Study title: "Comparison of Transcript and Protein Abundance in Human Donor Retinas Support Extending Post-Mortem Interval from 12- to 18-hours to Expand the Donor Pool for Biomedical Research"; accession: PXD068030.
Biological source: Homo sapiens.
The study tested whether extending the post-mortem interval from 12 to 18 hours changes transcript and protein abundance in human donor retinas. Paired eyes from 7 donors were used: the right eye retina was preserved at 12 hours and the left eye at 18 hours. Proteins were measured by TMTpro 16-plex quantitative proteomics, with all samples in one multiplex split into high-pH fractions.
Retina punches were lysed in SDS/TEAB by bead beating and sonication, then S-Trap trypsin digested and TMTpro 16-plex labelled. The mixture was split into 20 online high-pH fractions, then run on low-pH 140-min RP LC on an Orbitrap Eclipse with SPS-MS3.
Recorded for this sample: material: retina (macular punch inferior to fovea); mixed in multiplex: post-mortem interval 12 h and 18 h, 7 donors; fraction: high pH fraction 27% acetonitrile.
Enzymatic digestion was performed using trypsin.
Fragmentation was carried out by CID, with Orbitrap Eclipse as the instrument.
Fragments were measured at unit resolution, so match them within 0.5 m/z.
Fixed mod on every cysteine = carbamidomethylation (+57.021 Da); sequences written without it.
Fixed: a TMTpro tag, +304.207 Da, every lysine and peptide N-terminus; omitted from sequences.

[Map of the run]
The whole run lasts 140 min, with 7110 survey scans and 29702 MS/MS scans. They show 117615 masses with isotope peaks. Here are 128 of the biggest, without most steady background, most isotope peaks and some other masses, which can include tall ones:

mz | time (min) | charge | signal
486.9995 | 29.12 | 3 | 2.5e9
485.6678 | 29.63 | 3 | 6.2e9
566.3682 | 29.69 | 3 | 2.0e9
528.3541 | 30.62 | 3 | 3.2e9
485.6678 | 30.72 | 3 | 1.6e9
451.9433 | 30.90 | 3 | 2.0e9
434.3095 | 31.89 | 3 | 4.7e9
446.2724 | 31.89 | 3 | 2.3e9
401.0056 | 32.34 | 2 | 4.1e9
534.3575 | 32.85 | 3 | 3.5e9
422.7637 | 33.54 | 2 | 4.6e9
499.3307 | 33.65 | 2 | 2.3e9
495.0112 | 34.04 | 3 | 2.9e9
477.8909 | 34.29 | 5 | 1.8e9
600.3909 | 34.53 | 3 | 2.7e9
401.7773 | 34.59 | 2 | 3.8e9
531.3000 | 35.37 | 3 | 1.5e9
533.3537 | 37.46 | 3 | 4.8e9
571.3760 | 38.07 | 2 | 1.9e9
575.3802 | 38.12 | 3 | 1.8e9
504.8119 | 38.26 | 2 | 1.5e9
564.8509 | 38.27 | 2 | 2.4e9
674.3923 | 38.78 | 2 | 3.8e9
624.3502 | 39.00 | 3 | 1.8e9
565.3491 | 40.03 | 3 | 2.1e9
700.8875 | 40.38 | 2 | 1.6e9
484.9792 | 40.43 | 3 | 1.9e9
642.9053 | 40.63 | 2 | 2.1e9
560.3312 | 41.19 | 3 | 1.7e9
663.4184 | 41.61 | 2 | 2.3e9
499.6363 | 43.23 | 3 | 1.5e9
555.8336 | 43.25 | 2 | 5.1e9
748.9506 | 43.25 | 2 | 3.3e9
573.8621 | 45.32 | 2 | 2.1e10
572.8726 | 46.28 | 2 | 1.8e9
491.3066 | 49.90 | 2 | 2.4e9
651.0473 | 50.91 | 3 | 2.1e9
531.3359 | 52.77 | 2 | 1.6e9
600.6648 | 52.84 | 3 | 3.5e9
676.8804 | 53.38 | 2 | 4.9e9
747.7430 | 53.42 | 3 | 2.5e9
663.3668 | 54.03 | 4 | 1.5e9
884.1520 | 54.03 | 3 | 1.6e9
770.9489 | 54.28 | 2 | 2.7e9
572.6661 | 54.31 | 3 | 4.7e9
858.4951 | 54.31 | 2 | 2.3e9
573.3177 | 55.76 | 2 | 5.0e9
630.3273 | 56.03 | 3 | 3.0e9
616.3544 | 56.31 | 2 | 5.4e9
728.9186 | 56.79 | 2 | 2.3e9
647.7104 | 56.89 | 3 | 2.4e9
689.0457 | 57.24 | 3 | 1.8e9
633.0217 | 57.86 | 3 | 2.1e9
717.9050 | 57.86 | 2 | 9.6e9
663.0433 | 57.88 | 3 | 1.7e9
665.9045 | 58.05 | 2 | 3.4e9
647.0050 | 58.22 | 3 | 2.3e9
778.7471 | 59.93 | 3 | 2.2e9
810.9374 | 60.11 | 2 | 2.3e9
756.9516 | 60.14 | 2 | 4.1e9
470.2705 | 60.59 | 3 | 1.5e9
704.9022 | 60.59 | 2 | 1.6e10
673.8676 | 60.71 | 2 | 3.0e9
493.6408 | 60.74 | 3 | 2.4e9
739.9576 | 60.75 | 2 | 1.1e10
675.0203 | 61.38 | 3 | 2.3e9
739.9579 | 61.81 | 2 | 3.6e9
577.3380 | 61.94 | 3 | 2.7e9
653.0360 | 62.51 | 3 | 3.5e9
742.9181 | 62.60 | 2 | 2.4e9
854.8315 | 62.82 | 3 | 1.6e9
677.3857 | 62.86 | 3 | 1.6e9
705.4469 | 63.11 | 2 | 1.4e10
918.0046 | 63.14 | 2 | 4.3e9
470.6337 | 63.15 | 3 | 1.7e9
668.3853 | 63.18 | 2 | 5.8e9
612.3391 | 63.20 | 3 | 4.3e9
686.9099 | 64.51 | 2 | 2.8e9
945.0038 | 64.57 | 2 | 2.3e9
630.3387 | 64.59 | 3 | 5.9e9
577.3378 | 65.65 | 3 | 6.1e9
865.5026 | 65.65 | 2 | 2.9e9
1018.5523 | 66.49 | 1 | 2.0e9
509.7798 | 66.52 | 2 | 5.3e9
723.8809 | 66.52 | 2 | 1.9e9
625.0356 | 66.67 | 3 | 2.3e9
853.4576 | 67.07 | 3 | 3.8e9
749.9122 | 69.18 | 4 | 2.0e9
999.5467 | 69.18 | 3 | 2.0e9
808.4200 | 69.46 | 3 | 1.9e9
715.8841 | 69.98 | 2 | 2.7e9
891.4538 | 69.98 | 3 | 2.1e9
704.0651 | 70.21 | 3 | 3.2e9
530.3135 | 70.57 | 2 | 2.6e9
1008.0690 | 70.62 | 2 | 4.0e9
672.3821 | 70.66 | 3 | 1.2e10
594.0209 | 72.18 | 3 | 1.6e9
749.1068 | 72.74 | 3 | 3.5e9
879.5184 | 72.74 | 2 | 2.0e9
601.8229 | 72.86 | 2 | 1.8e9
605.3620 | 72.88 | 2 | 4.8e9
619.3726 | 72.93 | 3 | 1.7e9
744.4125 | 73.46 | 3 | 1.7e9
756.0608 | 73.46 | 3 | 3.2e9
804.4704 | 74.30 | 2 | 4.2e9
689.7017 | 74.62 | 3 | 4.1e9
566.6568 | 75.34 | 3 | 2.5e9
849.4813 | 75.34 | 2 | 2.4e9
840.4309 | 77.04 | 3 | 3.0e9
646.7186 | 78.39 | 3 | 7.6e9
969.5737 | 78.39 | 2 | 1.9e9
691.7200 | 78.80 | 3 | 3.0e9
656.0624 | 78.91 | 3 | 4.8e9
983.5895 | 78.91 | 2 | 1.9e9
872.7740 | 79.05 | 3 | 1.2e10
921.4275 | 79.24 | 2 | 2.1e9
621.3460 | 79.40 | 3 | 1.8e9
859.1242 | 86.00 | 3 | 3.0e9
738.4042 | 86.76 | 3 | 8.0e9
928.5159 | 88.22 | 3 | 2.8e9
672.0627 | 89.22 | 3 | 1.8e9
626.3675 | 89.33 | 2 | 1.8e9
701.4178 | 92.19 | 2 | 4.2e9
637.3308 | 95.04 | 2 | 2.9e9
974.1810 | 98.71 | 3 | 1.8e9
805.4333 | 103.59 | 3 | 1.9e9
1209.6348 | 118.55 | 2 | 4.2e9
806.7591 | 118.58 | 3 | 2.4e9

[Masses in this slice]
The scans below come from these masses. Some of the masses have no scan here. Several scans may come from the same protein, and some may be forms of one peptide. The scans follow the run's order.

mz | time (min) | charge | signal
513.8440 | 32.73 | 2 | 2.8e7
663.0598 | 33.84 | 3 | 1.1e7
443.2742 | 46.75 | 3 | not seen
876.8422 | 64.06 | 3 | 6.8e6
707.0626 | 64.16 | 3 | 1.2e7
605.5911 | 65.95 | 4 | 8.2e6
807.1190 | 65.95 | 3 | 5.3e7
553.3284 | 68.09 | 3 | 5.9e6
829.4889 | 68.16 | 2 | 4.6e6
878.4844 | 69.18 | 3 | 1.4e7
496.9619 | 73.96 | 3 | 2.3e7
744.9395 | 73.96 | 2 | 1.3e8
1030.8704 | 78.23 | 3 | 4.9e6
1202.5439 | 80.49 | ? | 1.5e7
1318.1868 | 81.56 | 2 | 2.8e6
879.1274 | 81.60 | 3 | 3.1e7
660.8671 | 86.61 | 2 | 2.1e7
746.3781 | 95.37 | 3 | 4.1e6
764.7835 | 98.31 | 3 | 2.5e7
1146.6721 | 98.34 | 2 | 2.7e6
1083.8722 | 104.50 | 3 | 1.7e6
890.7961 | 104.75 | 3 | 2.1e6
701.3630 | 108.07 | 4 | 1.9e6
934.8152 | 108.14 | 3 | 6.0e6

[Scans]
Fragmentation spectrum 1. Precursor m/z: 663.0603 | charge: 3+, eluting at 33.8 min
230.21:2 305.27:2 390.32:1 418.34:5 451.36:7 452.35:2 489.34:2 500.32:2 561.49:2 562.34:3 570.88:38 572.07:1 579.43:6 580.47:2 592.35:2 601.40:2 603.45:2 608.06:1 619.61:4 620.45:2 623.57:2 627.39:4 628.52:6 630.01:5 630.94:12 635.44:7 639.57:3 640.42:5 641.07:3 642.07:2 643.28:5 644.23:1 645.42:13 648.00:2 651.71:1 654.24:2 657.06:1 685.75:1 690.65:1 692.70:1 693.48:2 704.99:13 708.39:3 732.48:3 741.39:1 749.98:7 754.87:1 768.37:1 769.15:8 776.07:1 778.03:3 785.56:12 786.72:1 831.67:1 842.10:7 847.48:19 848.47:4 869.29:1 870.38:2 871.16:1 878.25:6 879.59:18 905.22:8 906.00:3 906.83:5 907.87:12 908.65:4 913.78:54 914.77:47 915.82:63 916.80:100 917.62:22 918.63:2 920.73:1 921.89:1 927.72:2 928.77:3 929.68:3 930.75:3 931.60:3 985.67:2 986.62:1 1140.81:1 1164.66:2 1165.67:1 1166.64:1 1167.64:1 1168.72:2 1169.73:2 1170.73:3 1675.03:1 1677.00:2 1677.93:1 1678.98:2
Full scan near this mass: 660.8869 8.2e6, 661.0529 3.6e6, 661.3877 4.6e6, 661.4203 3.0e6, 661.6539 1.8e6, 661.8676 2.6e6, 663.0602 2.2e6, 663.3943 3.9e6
Peak assignments:
451.36: y1
579.43: y2
708.39: y3
570.88: y4++
628.52: y5++
749.98: y7++
785.56: y8++
418.34: b1
489.34: b2
732.48: b4
847.48: b5
640.42: b6++
704.99: b7++
769.15: b8++
452.35: y1 iso1
580.47: y2 iso1
848.47: b5 iso1
Likeliest peptide: LANEDKEQK
Assignment confidence: 99%
Close rivals: none
From: Rootletin (CROCC, Q5TZA2)

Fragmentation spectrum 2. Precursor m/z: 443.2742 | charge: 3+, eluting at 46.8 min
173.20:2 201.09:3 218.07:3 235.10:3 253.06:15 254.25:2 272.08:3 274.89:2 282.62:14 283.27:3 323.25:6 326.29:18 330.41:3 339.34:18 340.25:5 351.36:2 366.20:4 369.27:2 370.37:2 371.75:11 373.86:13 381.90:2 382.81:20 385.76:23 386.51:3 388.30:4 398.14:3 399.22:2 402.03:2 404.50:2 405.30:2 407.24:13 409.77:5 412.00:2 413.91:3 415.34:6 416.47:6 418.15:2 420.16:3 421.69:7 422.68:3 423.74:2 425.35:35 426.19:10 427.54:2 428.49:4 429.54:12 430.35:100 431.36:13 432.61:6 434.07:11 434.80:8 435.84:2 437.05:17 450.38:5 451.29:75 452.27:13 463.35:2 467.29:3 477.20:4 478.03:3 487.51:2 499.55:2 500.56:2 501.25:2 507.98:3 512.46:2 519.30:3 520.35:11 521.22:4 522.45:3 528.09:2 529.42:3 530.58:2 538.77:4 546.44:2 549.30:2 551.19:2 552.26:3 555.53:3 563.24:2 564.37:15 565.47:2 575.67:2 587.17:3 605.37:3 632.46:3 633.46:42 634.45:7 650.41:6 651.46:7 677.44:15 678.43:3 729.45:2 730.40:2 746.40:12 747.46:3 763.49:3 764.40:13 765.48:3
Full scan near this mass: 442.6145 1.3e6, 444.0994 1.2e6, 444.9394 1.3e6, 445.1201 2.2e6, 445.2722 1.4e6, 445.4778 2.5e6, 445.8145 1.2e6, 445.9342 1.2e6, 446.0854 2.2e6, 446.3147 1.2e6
Peak assignments:
451.29: y1
564.37: y2
651.46: y3
326.29: y3++
477.20: b2
677.44: b4
339.34: b4++
764.40: b5
633.46: y3-H2O
746.40: b5-H2O
430.35: b6-H2O++
282.62: y2++ or b3++
373.86: b5-H2O++ or y4-H2O++
382.81: b5++ or y4++
452.27: y1 iso1
565.47: y2 iso1
634.45: y3-H2O iso1
678.43: b4 iso1
765.48: b5 iso1
Likeliest peptide: GDSLSLK
Assignment confidence: 85%
Close rivals: anything else (15%)
From: Double-stranded RNA-specific adenosine deaminase (ADAR, P55265)

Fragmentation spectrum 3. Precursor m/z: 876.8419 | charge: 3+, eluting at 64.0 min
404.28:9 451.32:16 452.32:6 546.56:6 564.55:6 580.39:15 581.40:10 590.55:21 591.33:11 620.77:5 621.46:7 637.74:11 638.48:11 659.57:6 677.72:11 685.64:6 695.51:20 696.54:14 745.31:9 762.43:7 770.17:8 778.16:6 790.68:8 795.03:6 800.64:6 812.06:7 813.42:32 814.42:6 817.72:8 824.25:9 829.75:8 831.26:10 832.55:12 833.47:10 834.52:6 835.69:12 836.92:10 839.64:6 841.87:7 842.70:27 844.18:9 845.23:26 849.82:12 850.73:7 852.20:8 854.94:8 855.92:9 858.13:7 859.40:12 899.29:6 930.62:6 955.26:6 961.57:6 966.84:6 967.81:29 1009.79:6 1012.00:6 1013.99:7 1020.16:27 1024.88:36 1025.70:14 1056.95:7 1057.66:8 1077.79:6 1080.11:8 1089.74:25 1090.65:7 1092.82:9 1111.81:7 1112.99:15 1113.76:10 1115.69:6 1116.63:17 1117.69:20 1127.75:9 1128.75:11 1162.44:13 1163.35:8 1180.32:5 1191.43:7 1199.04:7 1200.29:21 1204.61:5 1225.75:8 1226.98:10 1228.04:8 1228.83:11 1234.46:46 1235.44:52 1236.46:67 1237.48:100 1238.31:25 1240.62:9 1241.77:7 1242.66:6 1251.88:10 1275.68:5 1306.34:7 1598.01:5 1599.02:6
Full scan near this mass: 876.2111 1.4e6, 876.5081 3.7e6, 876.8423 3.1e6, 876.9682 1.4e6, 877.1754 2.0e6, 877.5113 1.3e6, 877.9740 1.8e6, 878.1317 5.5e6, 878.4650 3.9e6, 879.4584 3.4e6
Peak assignments:
451.32: y1
580.39: y2
695.51: y3
1127.75: y4
564.55: y4++
1240.62: y5
677.72: y6++
770.17: y8++
899.29: y10++
1020.16: y12++
1077.79: y13++
1112.99: y14++
404.28: b1
590.55: b3
832.55: b5
961.57: b6
1204.61: b8
1275.68: b9
638.48: b9++
967.81: b12++
1024.88: b13++
1089.74: b14++
452.32: y1 iso1
1241.77: y5 iso1
Likeliest peptide: VADLEQ[Deamidated]ENALLKDEK
Assignment confidence: 80%
Close rivals: VADLEQENALLKDEK selected as M+1 (5%); anything else (15%)
A deamidated peptide is hard to tell from a heavier isotope of the unmodified one.
From: Unconventional myosin-Vb (MYO5B, Q9ULV0)

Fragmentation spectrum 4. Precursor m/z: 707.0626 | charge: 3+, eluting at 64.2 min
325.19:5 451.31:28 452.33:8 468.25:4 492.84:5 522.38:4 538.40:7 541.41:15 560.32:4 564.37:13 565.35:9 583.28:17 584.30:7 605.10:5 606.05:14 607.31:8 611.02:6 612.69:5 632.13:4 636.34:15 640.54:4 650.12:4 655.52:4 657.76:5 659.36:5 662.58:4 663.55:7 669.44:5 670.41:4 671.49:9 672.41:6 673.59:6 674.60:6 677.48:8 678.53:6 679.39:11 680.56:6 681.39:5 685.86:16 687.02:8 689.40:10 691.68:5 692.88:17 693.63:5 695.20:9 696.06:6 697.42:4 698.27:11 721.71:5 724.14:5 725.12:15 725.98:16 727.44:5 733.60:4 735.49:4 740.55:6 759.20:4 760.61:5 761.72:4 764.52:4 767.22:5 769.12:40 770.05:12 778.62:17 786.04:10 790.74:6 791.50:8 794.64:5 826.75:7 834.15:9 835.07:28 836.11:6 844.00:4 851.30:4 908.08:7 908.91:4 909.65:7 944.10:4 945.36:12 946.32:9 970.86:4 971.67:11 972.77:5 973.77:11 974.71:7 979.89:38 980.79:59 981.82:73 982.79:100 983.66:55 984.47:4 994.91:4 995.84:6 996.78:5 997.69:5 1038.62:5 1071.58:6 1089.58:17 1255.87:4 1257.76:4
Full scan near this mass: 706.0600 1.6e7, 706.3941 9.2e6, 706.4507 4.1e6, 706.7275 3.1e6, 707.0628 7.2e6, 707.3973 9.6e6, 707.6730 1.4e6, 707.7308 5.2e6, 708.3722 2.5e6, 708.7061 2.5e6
Peak assignments:
451.31: y1
564.37: y2
677.48: y3
909.65: y5
1038.62: y6
655.52: y8++
769.12: y10++
468.25: b1
583.28: b2
697.42: b3
541.41: b6++
606.05: b7++
671.49: b8++
835.07: b11++
679.39: b3-H2O
778.62: y4 or b10++
452.33: y1 iso1
584.30: b2 iso1
680.56: b3-H2O iso1
Likeliest peptide: YDNLRDEMTIIK
Assignment confidence: 99%
Close rivals: none
From: Unconventional myosin-Vb (MYO5B, Q9ULV0)

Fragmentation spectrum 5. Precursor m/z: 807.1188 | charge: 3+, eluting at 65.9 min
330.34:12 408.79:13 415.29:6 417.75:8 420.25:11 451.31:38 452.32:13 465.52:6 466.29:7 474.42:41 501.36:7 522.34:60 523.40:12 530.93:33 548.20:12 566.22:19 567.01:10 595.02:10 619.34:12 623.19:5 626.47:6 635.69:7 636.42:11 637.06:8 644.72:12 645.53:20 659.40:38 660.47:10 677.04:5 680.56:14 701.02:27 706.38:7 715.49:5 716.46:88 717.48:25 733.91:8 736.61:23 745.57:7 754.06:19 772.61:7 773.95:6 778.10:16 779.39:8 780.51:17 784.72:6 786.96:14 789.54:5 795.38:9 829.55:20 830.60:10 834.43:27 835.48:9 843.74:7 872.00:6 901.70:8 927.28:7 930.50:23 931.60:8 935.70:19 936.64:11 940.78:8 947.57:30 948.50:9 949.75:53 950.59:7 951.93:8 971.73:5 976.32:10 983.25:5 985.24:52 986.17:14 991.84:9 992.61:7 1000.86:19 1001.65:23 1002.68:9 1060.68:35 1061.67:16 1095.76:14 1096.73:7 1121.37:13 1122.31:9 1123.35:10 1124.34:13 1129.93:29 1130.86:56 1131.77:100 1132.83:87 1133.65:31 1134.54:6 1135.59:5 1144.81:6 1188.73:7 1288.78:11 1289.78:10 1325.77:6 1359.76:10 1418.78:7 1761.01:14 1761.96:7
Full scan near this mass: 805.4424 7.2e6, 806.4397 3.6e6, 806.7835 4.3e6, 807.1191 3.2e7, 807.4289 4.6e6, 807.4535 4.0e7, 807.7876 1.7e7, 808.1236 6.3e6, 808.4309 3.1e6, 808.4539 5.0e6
Peak assignments:
451.31: y1
522.34: y2
659.40: y3
330.34: y3++
716.46: y4
829.55: y5
415.29: y5++
1001.65: y7
501.36: y7++
1130.86: y8
1288.78: y10
1359.76: y11
680.56: y11++
1000.86: y17++
420.25: b1
548.20: b2
619.34: b3
706.38: b4
834.43: b5
417.75: b5++
947.57: b6
474.42: b6++
1060.68: b7
530.93: b7++
1131.77: b8
1188.73: b9
595.02: b9++
645.53: b10++
1418.78: b11
745.57: b12++
1761.01: b15
949.75: b16++
985.24: b17++
701.02: b11-H2O++
736.61: b12-H2O++
786.96: b13-H2O++
872.00: b15-H2O++
930.50: y6 or b6-NH3
452.32: y1 iso1
523.40: y2 iso1
660.47: y3 iso1
717.48: y4 iso1
830.60: y5 iso1
835.48: b5 iso1
948.50: b6 iso1
1002.68: y7 iso1
1061.67: b7 iso1
1132.83: b8 iso1
1761.96: b15 iso1
Likeliest peptide: DQASQLLAGTEATLGHAK
Assignment confidence: 99%
Close rivals: none
From: Laminin subunit alpha-5 (LAMA5, O15230)

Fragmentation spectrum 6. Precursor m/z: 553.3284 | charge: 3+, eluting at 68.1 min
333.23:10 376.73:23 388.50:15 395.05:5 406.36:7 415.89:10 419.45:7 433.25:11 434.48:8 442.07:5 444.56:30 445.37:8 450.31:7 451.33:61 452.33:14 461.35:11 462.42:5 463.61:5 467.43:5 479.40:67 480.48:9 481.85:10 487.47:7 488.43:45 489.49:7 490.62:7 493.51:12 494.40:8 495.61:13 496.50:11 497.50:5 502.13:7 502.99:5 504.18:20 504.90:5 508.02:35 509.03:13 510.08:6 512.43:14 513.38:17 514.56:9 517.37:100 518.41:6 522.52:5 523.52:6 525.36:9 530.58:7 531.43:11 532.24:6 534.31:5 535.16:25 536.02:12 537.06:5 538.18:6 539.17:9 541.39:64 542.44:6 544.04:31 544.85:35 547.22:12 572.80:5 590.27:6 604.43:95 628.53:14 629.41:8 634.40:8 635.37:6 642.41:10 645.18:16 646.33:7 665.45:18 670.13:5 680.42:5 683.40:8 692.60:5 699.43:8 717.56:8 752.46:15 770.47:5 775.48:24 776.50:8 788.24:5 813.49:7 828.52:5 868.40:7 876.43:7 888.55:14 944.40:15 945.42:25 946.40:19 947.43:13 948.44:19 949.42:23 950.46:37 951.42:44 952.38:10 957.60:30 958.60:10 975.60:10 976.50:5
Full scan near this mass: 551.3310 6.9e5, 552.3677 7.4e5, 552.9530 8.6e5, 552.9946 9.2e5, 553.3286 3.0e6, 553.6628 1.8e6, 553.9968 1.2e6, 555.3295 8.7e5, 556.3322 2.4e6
Peak assignments:
451.33: y1
683.40: y3
770.47: y4
775.48: b4
388.50: b4++
888.55: b5
975.60: b6
488.43: b6++
604.43: b8++
665.45: y3-H2O
479.40: b6-H2O++
544.85: b7-H2O++
433.25: y1-H2O or y5-H2O++
452.33: y1 iso1
776.50: b4 iso1
976.50: b6 iso1
Likeliest peptide: VELELSMTK
Assignment confidence: 98%
Close rivals: none
From: Rootletin (CROCC, Q5TZA2)

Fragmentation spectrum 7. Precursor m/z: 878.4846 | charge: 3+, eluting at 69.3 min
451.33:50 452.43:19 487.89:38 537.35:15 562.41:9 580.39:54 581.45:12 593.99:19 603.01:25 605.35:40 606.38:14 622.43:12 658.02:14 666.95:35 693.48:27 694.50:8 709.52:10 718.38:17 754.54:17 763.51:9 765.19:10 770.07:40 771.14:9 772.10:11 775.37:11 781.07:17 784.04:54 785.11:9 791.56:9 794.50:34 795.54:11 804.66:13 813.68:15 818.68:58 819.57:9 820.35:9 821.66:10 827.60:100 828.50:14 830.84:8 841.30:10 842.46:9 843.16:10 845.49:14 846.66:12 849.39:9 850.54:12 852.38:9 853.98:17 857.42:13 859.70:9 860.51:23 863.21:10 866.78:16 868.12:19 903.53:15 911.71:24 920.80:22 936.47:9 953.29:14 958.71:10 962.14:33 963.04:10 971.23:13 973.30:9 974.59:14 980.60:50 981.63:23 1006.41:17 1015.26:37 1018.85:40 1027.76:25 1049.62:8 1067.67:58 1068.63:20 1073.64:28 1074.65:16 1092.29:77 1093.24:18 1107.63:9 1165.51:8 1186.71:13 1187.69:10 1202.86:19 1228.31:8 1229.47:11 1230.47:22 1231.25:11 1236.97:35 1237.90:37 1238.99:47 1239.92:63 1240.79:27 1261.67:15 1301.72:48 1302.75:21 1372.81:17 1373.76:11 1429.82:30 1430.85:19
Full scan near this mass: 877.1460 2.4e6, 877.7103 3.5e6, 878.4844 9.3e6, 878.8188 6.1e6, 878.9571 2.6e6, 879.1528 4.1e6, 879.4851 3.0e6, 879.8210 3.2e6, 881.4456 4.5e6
Peak assignments:
451.33: y1
580.39: y2
693.48: y3
794.50: y4
980.60: y6
1067.67: y7
603.01: y8++
1261.67: y9
666.95: y10++
781.07: y12++
830.84: y13++
958.71: y16++
1015.26: y17++
605.35: b3
718.38: b4
775.37: b5
903.53: b6
974.59: b7
1073.64: b8
1186.71: b9
1301.72: b10
1372.81: b11
1429.82: b12
784.04: b13++
827.60: b14++
920.80: b16++
971.23: b17++
1027.76: b18++
1092.29: b19++
562.41: y2-H2O
1049.62: y7-H2O
818.68: b14-H2O++
962.14: b17-H2O++
452.43: y1 iso1
581.45: y2 iso1
606.38: b3 iso1
694.50: y3 iso1
795.54: y4 iso1
981.63: y6 iso1
1068.63: y7 iso1
1074.65: b8 iso1
1302.75: b10 iso1
1373.76: b11 iso1
1430.85: b12 iso1
Likeliest peptide: GQDLGQAVLDAGHSVSTLEK
Assignment confidence: 99%
Close rivals: none
From: Laminin subunit alpha-5 (LAMA5, O15230)

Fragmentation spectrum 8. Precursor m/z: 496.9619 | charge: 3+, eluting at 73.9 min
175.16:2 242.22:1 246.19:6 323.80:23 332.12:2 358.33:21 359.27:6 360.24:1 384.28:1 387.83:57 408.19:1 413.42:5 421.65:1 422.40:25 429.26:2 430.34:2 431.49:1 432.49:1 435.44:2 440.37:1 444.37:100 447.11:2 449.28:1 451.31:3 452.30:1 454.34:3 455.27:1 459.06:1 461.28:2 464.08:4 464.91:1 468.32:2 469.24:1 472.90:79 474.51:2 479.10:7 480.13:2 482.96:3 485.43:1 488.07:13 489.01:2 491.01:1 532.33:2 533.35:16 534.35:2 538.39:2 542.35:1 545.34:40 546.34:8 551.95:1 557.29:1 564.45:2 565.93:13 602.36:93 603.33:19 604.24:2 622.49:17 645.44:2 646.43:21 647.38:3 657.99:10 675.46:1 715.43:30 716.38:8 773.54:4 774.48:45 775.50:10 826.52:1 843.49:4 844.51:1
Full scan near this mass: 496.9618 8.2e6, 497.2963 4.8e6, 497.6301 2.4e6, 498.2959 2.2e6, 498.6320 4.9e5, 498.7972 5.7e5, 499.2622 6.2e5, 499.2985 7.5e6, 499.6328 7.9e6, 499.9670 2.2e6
Peak assignments:
246.19: y2
545.34: y5
602.36: y6
715.43: y7
358.33: y7++
843.49: y8
422.40: y8++
479.10: y9++
533.35: b2
646.43: b3
323.80: b3++
774.48: b4
387.83: b4++
444.37: b5++
472.90: b6++
565.93: b8++
622.49: b9++
657.99: b10++
413.42: y8-H2O++
435.44: b5-H2O++
534.35: b2 iso1
546.34: y5 iso1
603.33: y6 iso1
647.38: b3 iso1
716.38: y7 iso1
775.50: b4 iso1
844.51: y8 iso1
Likeliest peptide: DLLQLGGELAR
Assignment confidence: 99%
Close rivals: none
From: Rootletin (CROCC, Q5TZA2)

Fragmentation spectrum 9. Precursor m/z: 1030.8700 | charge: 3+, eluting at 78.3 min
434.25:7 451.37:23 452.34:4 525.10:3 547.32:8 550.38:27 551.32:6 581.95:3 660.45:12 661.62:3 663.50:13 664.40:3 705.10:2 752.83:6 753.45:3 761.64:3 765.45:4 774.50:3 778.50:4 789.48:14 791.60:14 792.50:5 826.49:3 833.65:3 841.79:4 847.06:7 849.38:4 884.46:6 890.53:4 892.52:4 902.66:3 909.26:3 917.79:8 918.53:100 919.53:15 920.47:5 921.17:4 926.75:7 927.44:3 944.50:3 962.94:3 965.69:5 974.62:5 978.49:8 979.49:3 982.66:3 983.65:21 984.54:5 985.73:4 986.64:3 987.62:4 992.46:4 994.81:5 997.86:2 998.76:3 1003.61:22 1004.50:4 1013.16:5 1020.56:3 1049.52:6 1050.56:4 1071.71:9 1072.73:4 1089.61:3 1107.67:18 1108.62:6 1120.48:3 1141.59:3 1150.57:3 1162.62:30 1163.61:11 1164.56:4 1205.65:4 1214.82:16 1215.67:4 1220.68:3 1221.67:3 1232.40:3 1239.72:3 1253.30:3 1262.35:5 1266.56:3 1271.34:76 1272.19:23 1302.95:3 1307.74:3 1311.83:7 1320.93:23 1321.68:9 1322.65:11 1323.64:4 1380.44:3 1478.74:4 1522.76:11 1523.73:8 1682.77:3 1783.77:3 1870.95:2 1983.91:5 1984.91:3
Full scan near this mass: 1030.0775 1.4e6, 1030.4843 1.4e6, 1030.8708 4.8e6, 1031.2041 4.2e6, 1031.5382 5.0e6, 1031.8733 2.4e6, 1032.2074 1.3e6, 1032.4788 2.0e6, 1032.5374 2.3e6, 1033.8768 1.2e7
Peak assignments:
451.37: y1
550.38: y2
663.50: y3
791.60: y4
1107.67: y7
1307.74: y9
778.50: b4
849.38: b5
978.49: b6
1049.52: b7
1162.62: b8
1322.65: b9
1522.76: b11
1682.77: b12
1783.77: b13
892.52: b13++
1870.95: b14
1983.91: b15
992.46: b15++
1150.57: b18++
1271.34: b20++
1320.93: b21++
774.50: y4-NH3
1003.61: y6-NH3
983.65: b15-H2O++
1141.59: b18-H2O++
1214.82: y19++ or b19++
452.34: y1 iso1
551.32: y2 iso1
664.40: y3 iso1
792.50: y4 iso1
979.49: b6 iso1
1004.50: y6-NH3 iso1
1050.56: b7 iso1
1108.62: y7 iso1
1163.61: b8 iso1
1323.64: b9 iso1
1523.73: b11 iso1
1984.91: b15 iso1
Likeliest peptide: TQEDAEAICSLCTSLSTQQIVK
Assignment confidence: 99%
Close rivals: none
From: Unconventional myosin-Vb (MYO5B, Q9ULV0)

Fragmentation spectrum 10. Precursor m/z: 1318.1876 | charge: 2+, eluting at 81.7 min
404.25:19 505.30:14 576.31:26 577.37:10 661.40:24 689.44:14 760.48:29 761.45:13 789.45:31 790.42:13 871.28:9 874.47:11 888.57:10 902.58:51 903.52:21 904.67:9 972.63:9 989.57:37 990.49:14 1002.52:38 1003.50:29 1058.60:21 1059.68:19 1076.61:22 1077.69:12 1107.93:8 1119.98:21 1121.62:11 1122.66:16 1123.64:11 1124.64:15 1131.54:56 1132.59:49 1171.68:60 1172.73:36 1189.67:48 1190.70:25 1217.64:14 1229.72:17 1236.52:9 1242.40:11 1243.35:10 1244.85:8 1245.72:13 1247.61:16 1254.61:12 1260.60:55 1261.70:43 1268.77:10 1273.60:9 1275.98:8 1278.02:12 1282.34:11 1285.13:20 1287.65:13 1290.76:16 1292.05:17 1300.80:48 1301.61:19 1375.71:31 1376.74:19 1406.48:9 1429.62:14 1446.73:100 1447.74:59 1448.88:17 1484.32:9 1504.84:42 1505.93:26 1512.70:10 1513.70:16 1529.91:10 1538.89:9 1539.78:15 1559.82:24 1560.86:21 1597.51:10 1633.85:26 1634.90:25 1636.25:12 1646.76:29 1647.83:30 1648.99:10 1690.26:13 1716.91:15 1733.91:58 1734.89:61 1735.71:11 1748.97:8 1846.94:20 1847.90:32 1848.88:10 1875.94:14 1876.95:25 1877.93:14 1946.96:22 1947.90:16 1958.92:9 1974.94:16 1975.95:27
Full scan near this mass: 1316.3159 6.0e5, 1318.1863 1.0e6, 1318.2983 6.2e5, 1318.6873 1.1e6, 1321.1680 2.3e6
Peak assignments:
505.30: y4
576.31: y5
689.44: y6
760.48: y7
888.57: y8
1002.52: y9
1131.54: y10
1260.60: y11
1446.73: y12
1559.82: y13
1646.76: y14
1733.91: y15
1846.94: y16
1974.94: y17
661.40: b3
789.45: b4
902.58: b5
989.57: b6
1076.61: b7
1189.67: b8
1375.71: b9
1504.84: b10
1633.85: b11
1875.94: b13
1946.96: b14
972.63: b6-NH3
1058.60: b7-H2O
1171.68: b8-H2O
874.47: a5
404.25: y3 or b1
577.37: y5 iso1
790.42: b4 iso1
903.52: b5 iso1
990.49: b6 iso1
1003.50: y9 iso1
1077.69: b7 iso1
1132.59: y10 iso1
1172.73: b8-H2O iso1
1190.70: b8 iso1
1261.70: y11 iso1
1376.74: b9 iso1
1447.74: y12 iso1
1505.93: b10 iso1
1560.86: y13 iso1
1634.90: b11 iso1
1647.83: y14 iso1
1734.89: y15 iso1
1947.90: b14 iso1
Likeliest peptide: VQEQLSSLWEENQALATQTR
Assignment confidence: 99%
Close rivals: none
From: Laminin subunit alpha-5 (LAMA5, O15230)

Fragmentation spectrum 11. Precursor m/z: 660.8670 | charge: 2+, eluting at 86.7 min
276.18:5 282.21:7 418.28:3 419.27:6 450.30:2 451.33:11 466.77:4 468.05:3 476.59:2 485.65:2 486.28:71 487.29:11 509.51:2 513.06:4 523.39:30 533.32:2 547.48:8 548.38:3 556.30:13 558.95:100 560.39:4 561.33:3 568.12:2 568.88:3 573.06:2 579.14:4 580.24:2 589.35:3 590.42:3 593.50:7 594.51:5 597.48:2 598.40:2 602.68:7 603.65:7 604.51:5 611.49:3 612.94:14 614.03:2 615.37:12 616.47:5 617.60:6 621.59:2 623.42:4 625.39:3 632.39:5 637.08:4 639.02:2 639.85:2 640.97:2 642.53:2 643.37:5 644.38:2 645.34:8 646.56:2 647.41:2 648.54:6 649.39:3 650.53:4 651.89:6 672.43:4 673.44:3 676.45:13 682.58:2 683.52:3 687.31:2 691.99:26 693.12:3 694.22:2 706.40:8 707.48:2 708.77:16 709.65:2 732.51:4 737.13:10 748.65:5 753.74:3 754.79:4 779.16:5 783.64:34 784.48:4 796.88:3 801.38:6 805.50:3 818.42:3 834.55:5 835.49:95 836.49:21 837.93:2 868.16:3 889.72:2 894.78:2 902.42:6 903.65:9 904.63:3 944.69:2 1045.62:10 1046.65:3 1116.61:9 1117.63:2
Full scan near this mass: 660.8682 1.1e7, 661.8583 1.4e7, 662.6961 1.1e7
Peak assignments:
276.18: y2
486.28: y4
706.40: y6
805.50: y7
902.42: y8
419.27: b1
615.37: b3
672.43: b4
835.49: b5
1045.62: b7
1116.61: b8
597.48: b3-H2O
598.40: b3-NH3
818.42: b5-NH3
487.29: y4 iso1
616.47: b3 iso1
707.48: y6 iso1
836.49: b5 iso1
1046.65: b7 iso1
1117.63: b8 iso1
Likeliest peptide: NPVGYPLAW
Assignment confidence: 99%
Close rivals: none
From: Endoplasmic reticulum aminopeptidase 1 (ERAP1, Q9NZ08)

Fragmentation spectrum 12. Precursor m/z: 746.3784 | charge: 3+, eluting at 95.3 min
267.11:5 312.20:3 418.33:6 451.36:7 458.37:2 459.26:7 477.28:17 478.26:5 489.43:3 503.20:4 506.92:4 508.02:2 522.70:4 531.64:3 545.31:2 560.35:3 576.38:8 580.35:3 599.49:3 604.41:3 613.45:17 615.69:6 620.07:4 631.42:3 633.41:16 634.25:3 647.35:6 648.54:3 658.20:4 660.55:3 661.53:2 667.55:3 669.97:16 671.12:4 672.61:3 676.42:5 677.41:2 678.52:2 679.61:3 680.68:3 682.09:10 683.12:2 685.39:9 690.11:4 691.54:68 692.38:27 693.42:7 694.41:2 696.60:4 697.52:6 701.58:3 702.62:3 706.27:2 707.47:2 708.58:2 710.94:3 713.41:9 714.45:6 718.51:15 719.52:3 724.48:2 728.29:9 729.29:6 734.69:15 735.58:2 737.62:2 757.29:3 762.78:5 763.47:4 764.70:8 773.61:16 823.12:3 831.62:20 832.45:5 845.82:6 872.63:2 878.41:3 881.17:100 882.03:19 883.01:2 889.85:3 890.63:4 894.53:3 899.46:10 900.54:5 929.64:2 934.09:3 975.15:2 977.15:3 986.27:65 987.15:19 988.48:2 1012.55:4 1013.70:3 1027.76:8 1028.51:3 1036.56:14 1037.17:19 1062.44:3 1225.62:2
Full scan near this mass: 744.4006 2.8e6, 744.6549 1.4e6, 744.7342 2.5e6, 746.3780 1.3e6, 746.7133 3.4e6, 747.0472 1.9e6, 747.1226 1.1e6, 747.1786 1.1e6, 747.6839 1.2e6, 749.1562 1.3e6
Peak assignments:
267.11: y2
477.28: y4
576.38: y5
713.41: y6
899.46: y7
1012.55: y8
773.61: y13++
1062.44: b9
1225.62: b10
613.45: b10++
669.97: b11++
831.62: b13++
881.17: b14++
986.27: b16++
1036.56: b17++
459.26: y4-H2O
478.26: y4 iso1
900.54: y7 iso1
1013.70: y8 iso1
Likeliest peptide: GSDGAPDTGYLWHVPLTF
Assignment confidence: 99%
Close rivals: none
From: Endoplasmic reticulum aminopeptidase 1 (ERAP1, Q9NZ08)

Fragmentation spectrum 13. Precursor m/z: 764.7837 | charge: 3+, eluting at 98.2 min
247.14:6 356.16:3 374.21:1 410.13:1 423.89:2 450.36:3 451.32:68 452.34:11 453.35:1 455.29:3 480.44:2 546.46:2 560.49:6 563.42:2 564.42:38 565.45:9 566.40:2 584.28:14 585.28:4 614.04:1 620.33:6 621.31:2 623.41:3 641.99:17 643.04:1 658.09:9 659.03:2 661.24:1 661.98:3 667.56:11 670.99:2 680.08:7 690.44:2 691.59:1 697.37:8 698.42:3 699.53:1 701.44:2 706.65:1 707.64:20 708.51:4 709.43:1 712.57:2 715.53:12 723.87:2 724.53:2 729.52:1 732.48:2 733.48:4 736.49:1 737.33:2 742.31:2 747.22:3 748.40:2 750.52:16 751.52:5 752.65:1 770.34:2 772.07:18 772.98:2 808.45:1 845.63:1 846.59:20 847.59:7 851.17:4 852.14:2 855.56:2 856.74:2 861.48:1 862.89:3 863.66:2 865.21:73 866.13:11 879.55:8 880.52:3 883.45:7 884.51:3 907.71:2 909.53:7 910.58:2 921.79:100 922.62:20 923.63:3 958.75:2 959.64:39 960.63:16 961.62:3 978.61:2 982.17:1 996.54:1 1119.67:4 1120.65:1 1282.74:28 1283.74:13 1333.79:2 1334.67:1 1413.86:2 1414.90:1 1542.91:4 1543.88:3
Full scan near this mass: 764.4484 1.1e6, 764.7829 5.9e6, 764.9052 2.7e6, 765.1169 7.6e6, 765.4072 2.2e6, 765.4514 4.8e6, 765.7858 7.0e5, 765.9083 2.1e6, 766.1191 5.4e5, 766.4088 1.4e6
Peak assignments:
451.32: y1
564.42: y2
750.52: y3
879.55: y4
1333.79: y8
667.56: y8++
620.33: b3
846.59: b5
959.64: b6
658.09: b9++
1413.86: b10
707.64: b10++
1542.91: b11
772.07: b11++
865.21: b12++
921.79: b13++
584.28: b8-H2O++
715.53: b4-H2O or y9-NH3++
452.34: y1 iso1
565.45: y2 iso1
621.31: b3 iso1
751.52: y3 iso1
847.59: b5 iso1
880.52: y4 iso1
1334.67: y8 iso1
1414.90: b10 iso1
1543.88: b11 iso1
Likeliest peptide: TDVLILPEEVEWIK
Assignment confidence: 99%
Close rivals: none
From: Endoplasmic reticulum aminopeptidase 1 (ERAP1, Q9NZ08)

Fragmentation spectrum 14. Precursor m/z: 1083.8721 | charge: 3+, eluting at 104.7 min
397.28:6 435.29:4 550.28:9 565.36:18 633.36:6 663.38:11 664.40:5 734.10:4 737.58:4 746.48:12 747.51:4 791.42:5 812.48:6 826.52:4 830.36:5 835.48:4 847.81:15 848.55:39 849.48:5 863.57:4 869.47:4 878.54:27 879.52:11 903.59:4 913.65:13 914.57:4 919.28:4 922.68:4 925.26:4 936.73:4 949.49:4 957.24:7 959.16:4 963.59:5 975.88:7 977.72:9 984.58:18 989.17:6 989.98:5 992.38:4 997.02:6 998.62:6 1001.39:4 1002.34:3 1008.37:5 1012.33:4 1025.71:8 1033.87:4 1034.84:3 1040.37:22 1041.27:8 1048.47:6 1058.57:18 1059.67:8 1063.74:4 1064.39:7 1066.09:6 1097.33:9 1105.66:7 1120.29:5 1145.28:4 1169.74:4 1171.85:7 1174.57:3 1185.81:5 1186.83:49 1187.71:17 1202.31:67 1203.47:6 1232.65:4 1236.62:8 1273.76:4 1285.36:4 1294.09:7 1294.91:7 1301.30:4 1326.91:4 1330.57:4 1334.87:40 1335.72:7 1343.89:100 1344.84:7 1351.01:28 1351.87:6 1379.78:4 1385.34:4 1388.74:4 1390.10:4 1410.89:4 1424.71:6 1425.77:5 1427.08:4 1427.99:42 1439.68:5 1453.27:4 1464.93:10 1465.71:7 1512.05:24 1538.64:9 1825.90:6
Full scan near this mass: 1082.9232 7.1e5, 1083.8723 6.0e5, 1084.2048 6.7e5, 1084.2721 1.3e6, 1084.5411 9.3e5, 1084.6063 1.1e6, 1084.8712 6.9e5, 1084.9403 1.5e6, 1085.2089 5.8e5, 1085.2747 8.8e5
Peak assignments:
435.29: y3
550.28: y4
663.38: y5
791.42: y6
977.72: y8
1105.66: y9
1236.62: y10
1424.71: y12
633.36: b3
746.48: b4
847.81: b12++
1825.90: b13
913.65: b13++
1186.83: b18++
1294.09: b20++
1351.01: b21++
1464.93: b23++
826.52: b5-NH3
878.54: y7 or y15++
1538.64: b24++ or y13-NH3
664.40: y5 iso1
747.51: b4 iso1
1425.77: y12 iso1
Likeliest peptide: SQILPTEEYEEAMSTMQVSQLDLFR
Assignment confidence: 99%
Close rivals: none
From: Transmembrane prolyl 4-hydroxylase (P4HTM, Q9NXG6)

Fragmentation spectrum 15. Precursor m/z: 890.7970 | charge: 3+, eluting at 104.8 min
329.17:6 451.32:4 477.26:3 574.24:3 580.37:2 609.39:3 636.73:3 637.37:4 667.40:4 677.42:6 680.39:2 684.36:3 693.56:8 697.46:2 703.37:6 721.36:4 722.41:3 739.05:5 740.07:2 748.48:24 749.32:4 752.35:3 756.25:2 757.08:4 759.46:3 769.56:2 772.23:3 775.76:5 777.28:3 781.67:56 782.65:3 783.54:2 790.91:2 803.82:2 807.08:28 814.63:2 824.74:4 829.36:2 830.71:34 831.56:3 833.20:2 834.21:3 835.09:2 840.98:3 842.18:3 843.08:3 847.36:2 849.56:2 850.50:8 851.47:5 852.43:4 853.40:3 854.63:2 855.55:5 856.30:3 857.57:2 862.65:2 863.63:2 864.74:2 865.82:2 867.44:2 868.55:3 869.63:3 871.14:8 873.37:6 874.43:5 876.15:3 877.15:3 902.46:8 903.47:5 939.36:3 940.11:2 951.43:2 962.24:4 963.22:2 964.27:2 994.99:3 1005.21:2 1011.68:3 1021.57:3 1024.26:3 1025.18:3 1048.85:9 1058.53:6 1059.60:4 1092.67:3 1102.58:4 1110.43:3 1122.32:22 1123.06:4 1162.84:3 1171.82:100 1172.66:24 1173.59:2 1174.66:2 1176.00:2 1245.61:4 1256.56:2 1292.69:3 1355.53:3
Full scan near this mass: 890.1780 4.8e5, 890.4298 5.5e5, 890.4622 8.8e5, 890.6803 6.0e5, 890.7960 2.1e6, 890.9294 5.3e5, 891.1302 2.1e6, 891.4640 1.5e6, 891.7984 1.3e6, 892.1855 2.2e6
Peak assignments:
329.17: y2
1058.53: y8
477.26: b2
677.42: b4
748.48: b5
1102.58: b9
693.56: b12++
807.08: b14++
1048.85: b18++
1122.32: b19++
1171.82: b20++
749.32: b5 iso1
1059.60: y8 iso1
Likeliest peptide: GDTVAPGAEGLLNLRPDDFVFY
Assignment confidence: 99%
Close rivals: none
From: Laminin subunit alpha-5 (LAMA5, O15230)

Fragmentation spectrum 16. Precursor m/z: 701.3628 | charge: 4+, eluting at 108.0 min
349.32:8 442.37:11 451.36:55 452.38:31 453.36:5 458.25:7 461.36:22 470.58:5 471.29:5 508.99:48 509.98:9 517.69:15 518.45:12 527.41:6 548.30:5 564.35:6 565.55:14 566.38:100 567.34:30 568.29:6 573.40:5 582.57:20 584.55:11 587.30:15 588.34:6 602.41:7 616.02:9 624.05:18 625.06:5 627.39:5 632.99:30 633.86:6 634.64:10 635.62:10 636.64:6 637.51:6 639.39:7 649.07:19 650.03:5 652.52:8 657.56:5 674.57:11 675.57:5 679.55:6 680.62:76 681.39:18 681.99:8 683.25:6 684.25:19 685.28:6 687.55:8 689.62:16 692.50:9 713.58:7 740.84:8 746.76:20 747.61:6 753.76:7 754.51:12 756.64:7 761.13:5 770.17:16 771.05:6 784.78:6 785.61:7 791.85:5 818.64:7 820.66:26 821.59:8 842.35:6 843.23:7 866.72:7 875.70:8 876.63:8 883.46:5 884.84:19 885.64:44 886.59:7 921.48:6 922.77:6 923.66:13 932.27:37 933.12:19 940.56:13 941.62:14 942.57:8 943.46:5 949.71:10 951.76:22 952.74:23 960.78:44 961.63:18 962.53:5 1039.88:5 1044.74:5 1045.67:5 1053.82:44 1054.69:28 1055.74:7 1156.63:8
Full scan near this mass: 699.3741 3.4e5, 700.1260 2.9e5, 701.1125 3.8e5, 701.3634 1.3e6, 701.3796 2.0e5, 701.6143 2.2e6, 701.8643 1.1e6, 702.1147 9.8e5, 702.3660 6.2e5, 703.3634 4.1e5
Peak assignments:
451.36: y1
566.38: y2
349.32: y3++
883.46: y4
442.37: y4++
940.56: y5
584.55: y7++
649.07: y8++
713.58: y9++
770.17: y10++
941.62: y13++
564.35: b2
692.50: b3
921.48: b5
632.99: b8++
689.62: b9++
932.27: b13++
960.78: b14++
680.62: b9-H2O++
951.76: b14-H2O++
820.66: y11++ or b4
1053.82: y6 or b15++
567.34: y2 iso1
Likeliest peptide: CVQQTIETIEENIGWMDK
Assignment confidence: 99%
Close rivals: none
From: Endoplasmic reticulum aminopeptidase 1 (ERAP1, Q9NZ08)

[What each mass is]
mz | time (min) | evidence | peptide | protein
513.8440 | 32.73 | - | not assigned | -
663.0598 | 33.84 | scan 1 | LANEDKEQK | CROCC
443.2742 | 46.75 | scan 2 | GDSLSLK | ADAR
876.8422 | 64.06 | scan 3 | VADLEQ[Deamidated]ENALLKDEK (uncertain) | MYO5B
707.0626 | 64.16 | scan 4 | YDNLRDEMTIIK | MYO5B
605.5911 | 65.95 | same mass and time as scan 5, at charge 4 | DQASQLLAGTEATLGHAK | LAMA5
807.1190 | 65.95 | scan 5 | DQASQLLAGTEATLGHAK | LAMA5
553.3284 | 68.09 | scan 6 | VELELSMTK | CROCC
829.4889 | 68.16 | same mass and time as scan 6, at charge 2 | VELELSMTK | CROCC
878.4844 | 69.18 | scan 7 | GQDLGQAVLDAGHSVSTLEK | LAMA5
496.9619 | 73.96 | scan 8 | DLLQLGGELAR | CROCC
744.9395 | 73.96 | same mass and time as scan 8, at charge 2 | DLLQLGGELAR | CROCC
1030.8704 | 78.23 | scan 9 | TQEDAEAICSLCTSLSTQQIVK | MYO5B
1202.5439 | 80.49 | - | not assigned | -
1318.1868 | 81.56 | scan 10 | VQEQLSSLWEENQALATQTR | LAMA5
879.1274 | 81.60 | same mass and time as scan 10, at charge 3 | VQEQLSSLWEENQALATQTR | LAMA5
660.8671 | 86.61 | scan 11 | NPVGYPLAW | ERAP1
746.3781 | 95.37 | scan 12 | GSDGAPDTGYLWHVPLTF | ERAP1
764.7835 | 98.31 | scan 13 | TDVLILPEEVEWIK | ERAP1
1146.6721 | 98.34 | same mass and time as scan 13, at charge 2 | TDVLILPEEVEWIK | ERAP1
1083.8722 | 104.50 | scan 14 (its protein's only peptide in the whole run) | SQILPTEEYEEAMSTMQVSQLDLFR | P4HTM (rests on one peptide)
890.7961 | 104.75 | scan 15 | GDTVAPGAEGLLNLRPDDFVFY | LAMA5
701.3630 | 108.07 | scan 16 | CVQQTIETIEENIGWMDK | ERAP1
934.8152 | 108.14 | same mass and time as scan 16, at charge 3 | CVQQTIETIEENIGWMDK | ERAP1

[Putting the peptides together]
- Scans 1, 6 and 8: 3 peptides of Rootletin (CROCC, Q5TZA2). These scans cover residues 320-330, 718-726 and 1238-1246 of its 2017 residues.
- Scans 3, 4 and 9: 3 peptides of Unconventional myosin-Vb (MYO5B, Q9ULV0). These scans cover residues 1017-1031, 1081-1092 and 1753-1774 of its 1848 residues.
- Scans 5, 7, 10 and 15: 4 peptides of Laminin subunit alpha-5 (LAMA5, O15230). These scans cover residues 2259-2276, 2352-2371, 2669-2688 and 2856-2877 of its 3695 residues.
- Scans 11, 12, 13 and 16: 4 peptides of Endoplasmic reticulum aminopeptidase 1 (ERAP1, Q9NZ08). These scans cover residues 552-569, 586-599, 842-850 and 907-924 of its 941 residues.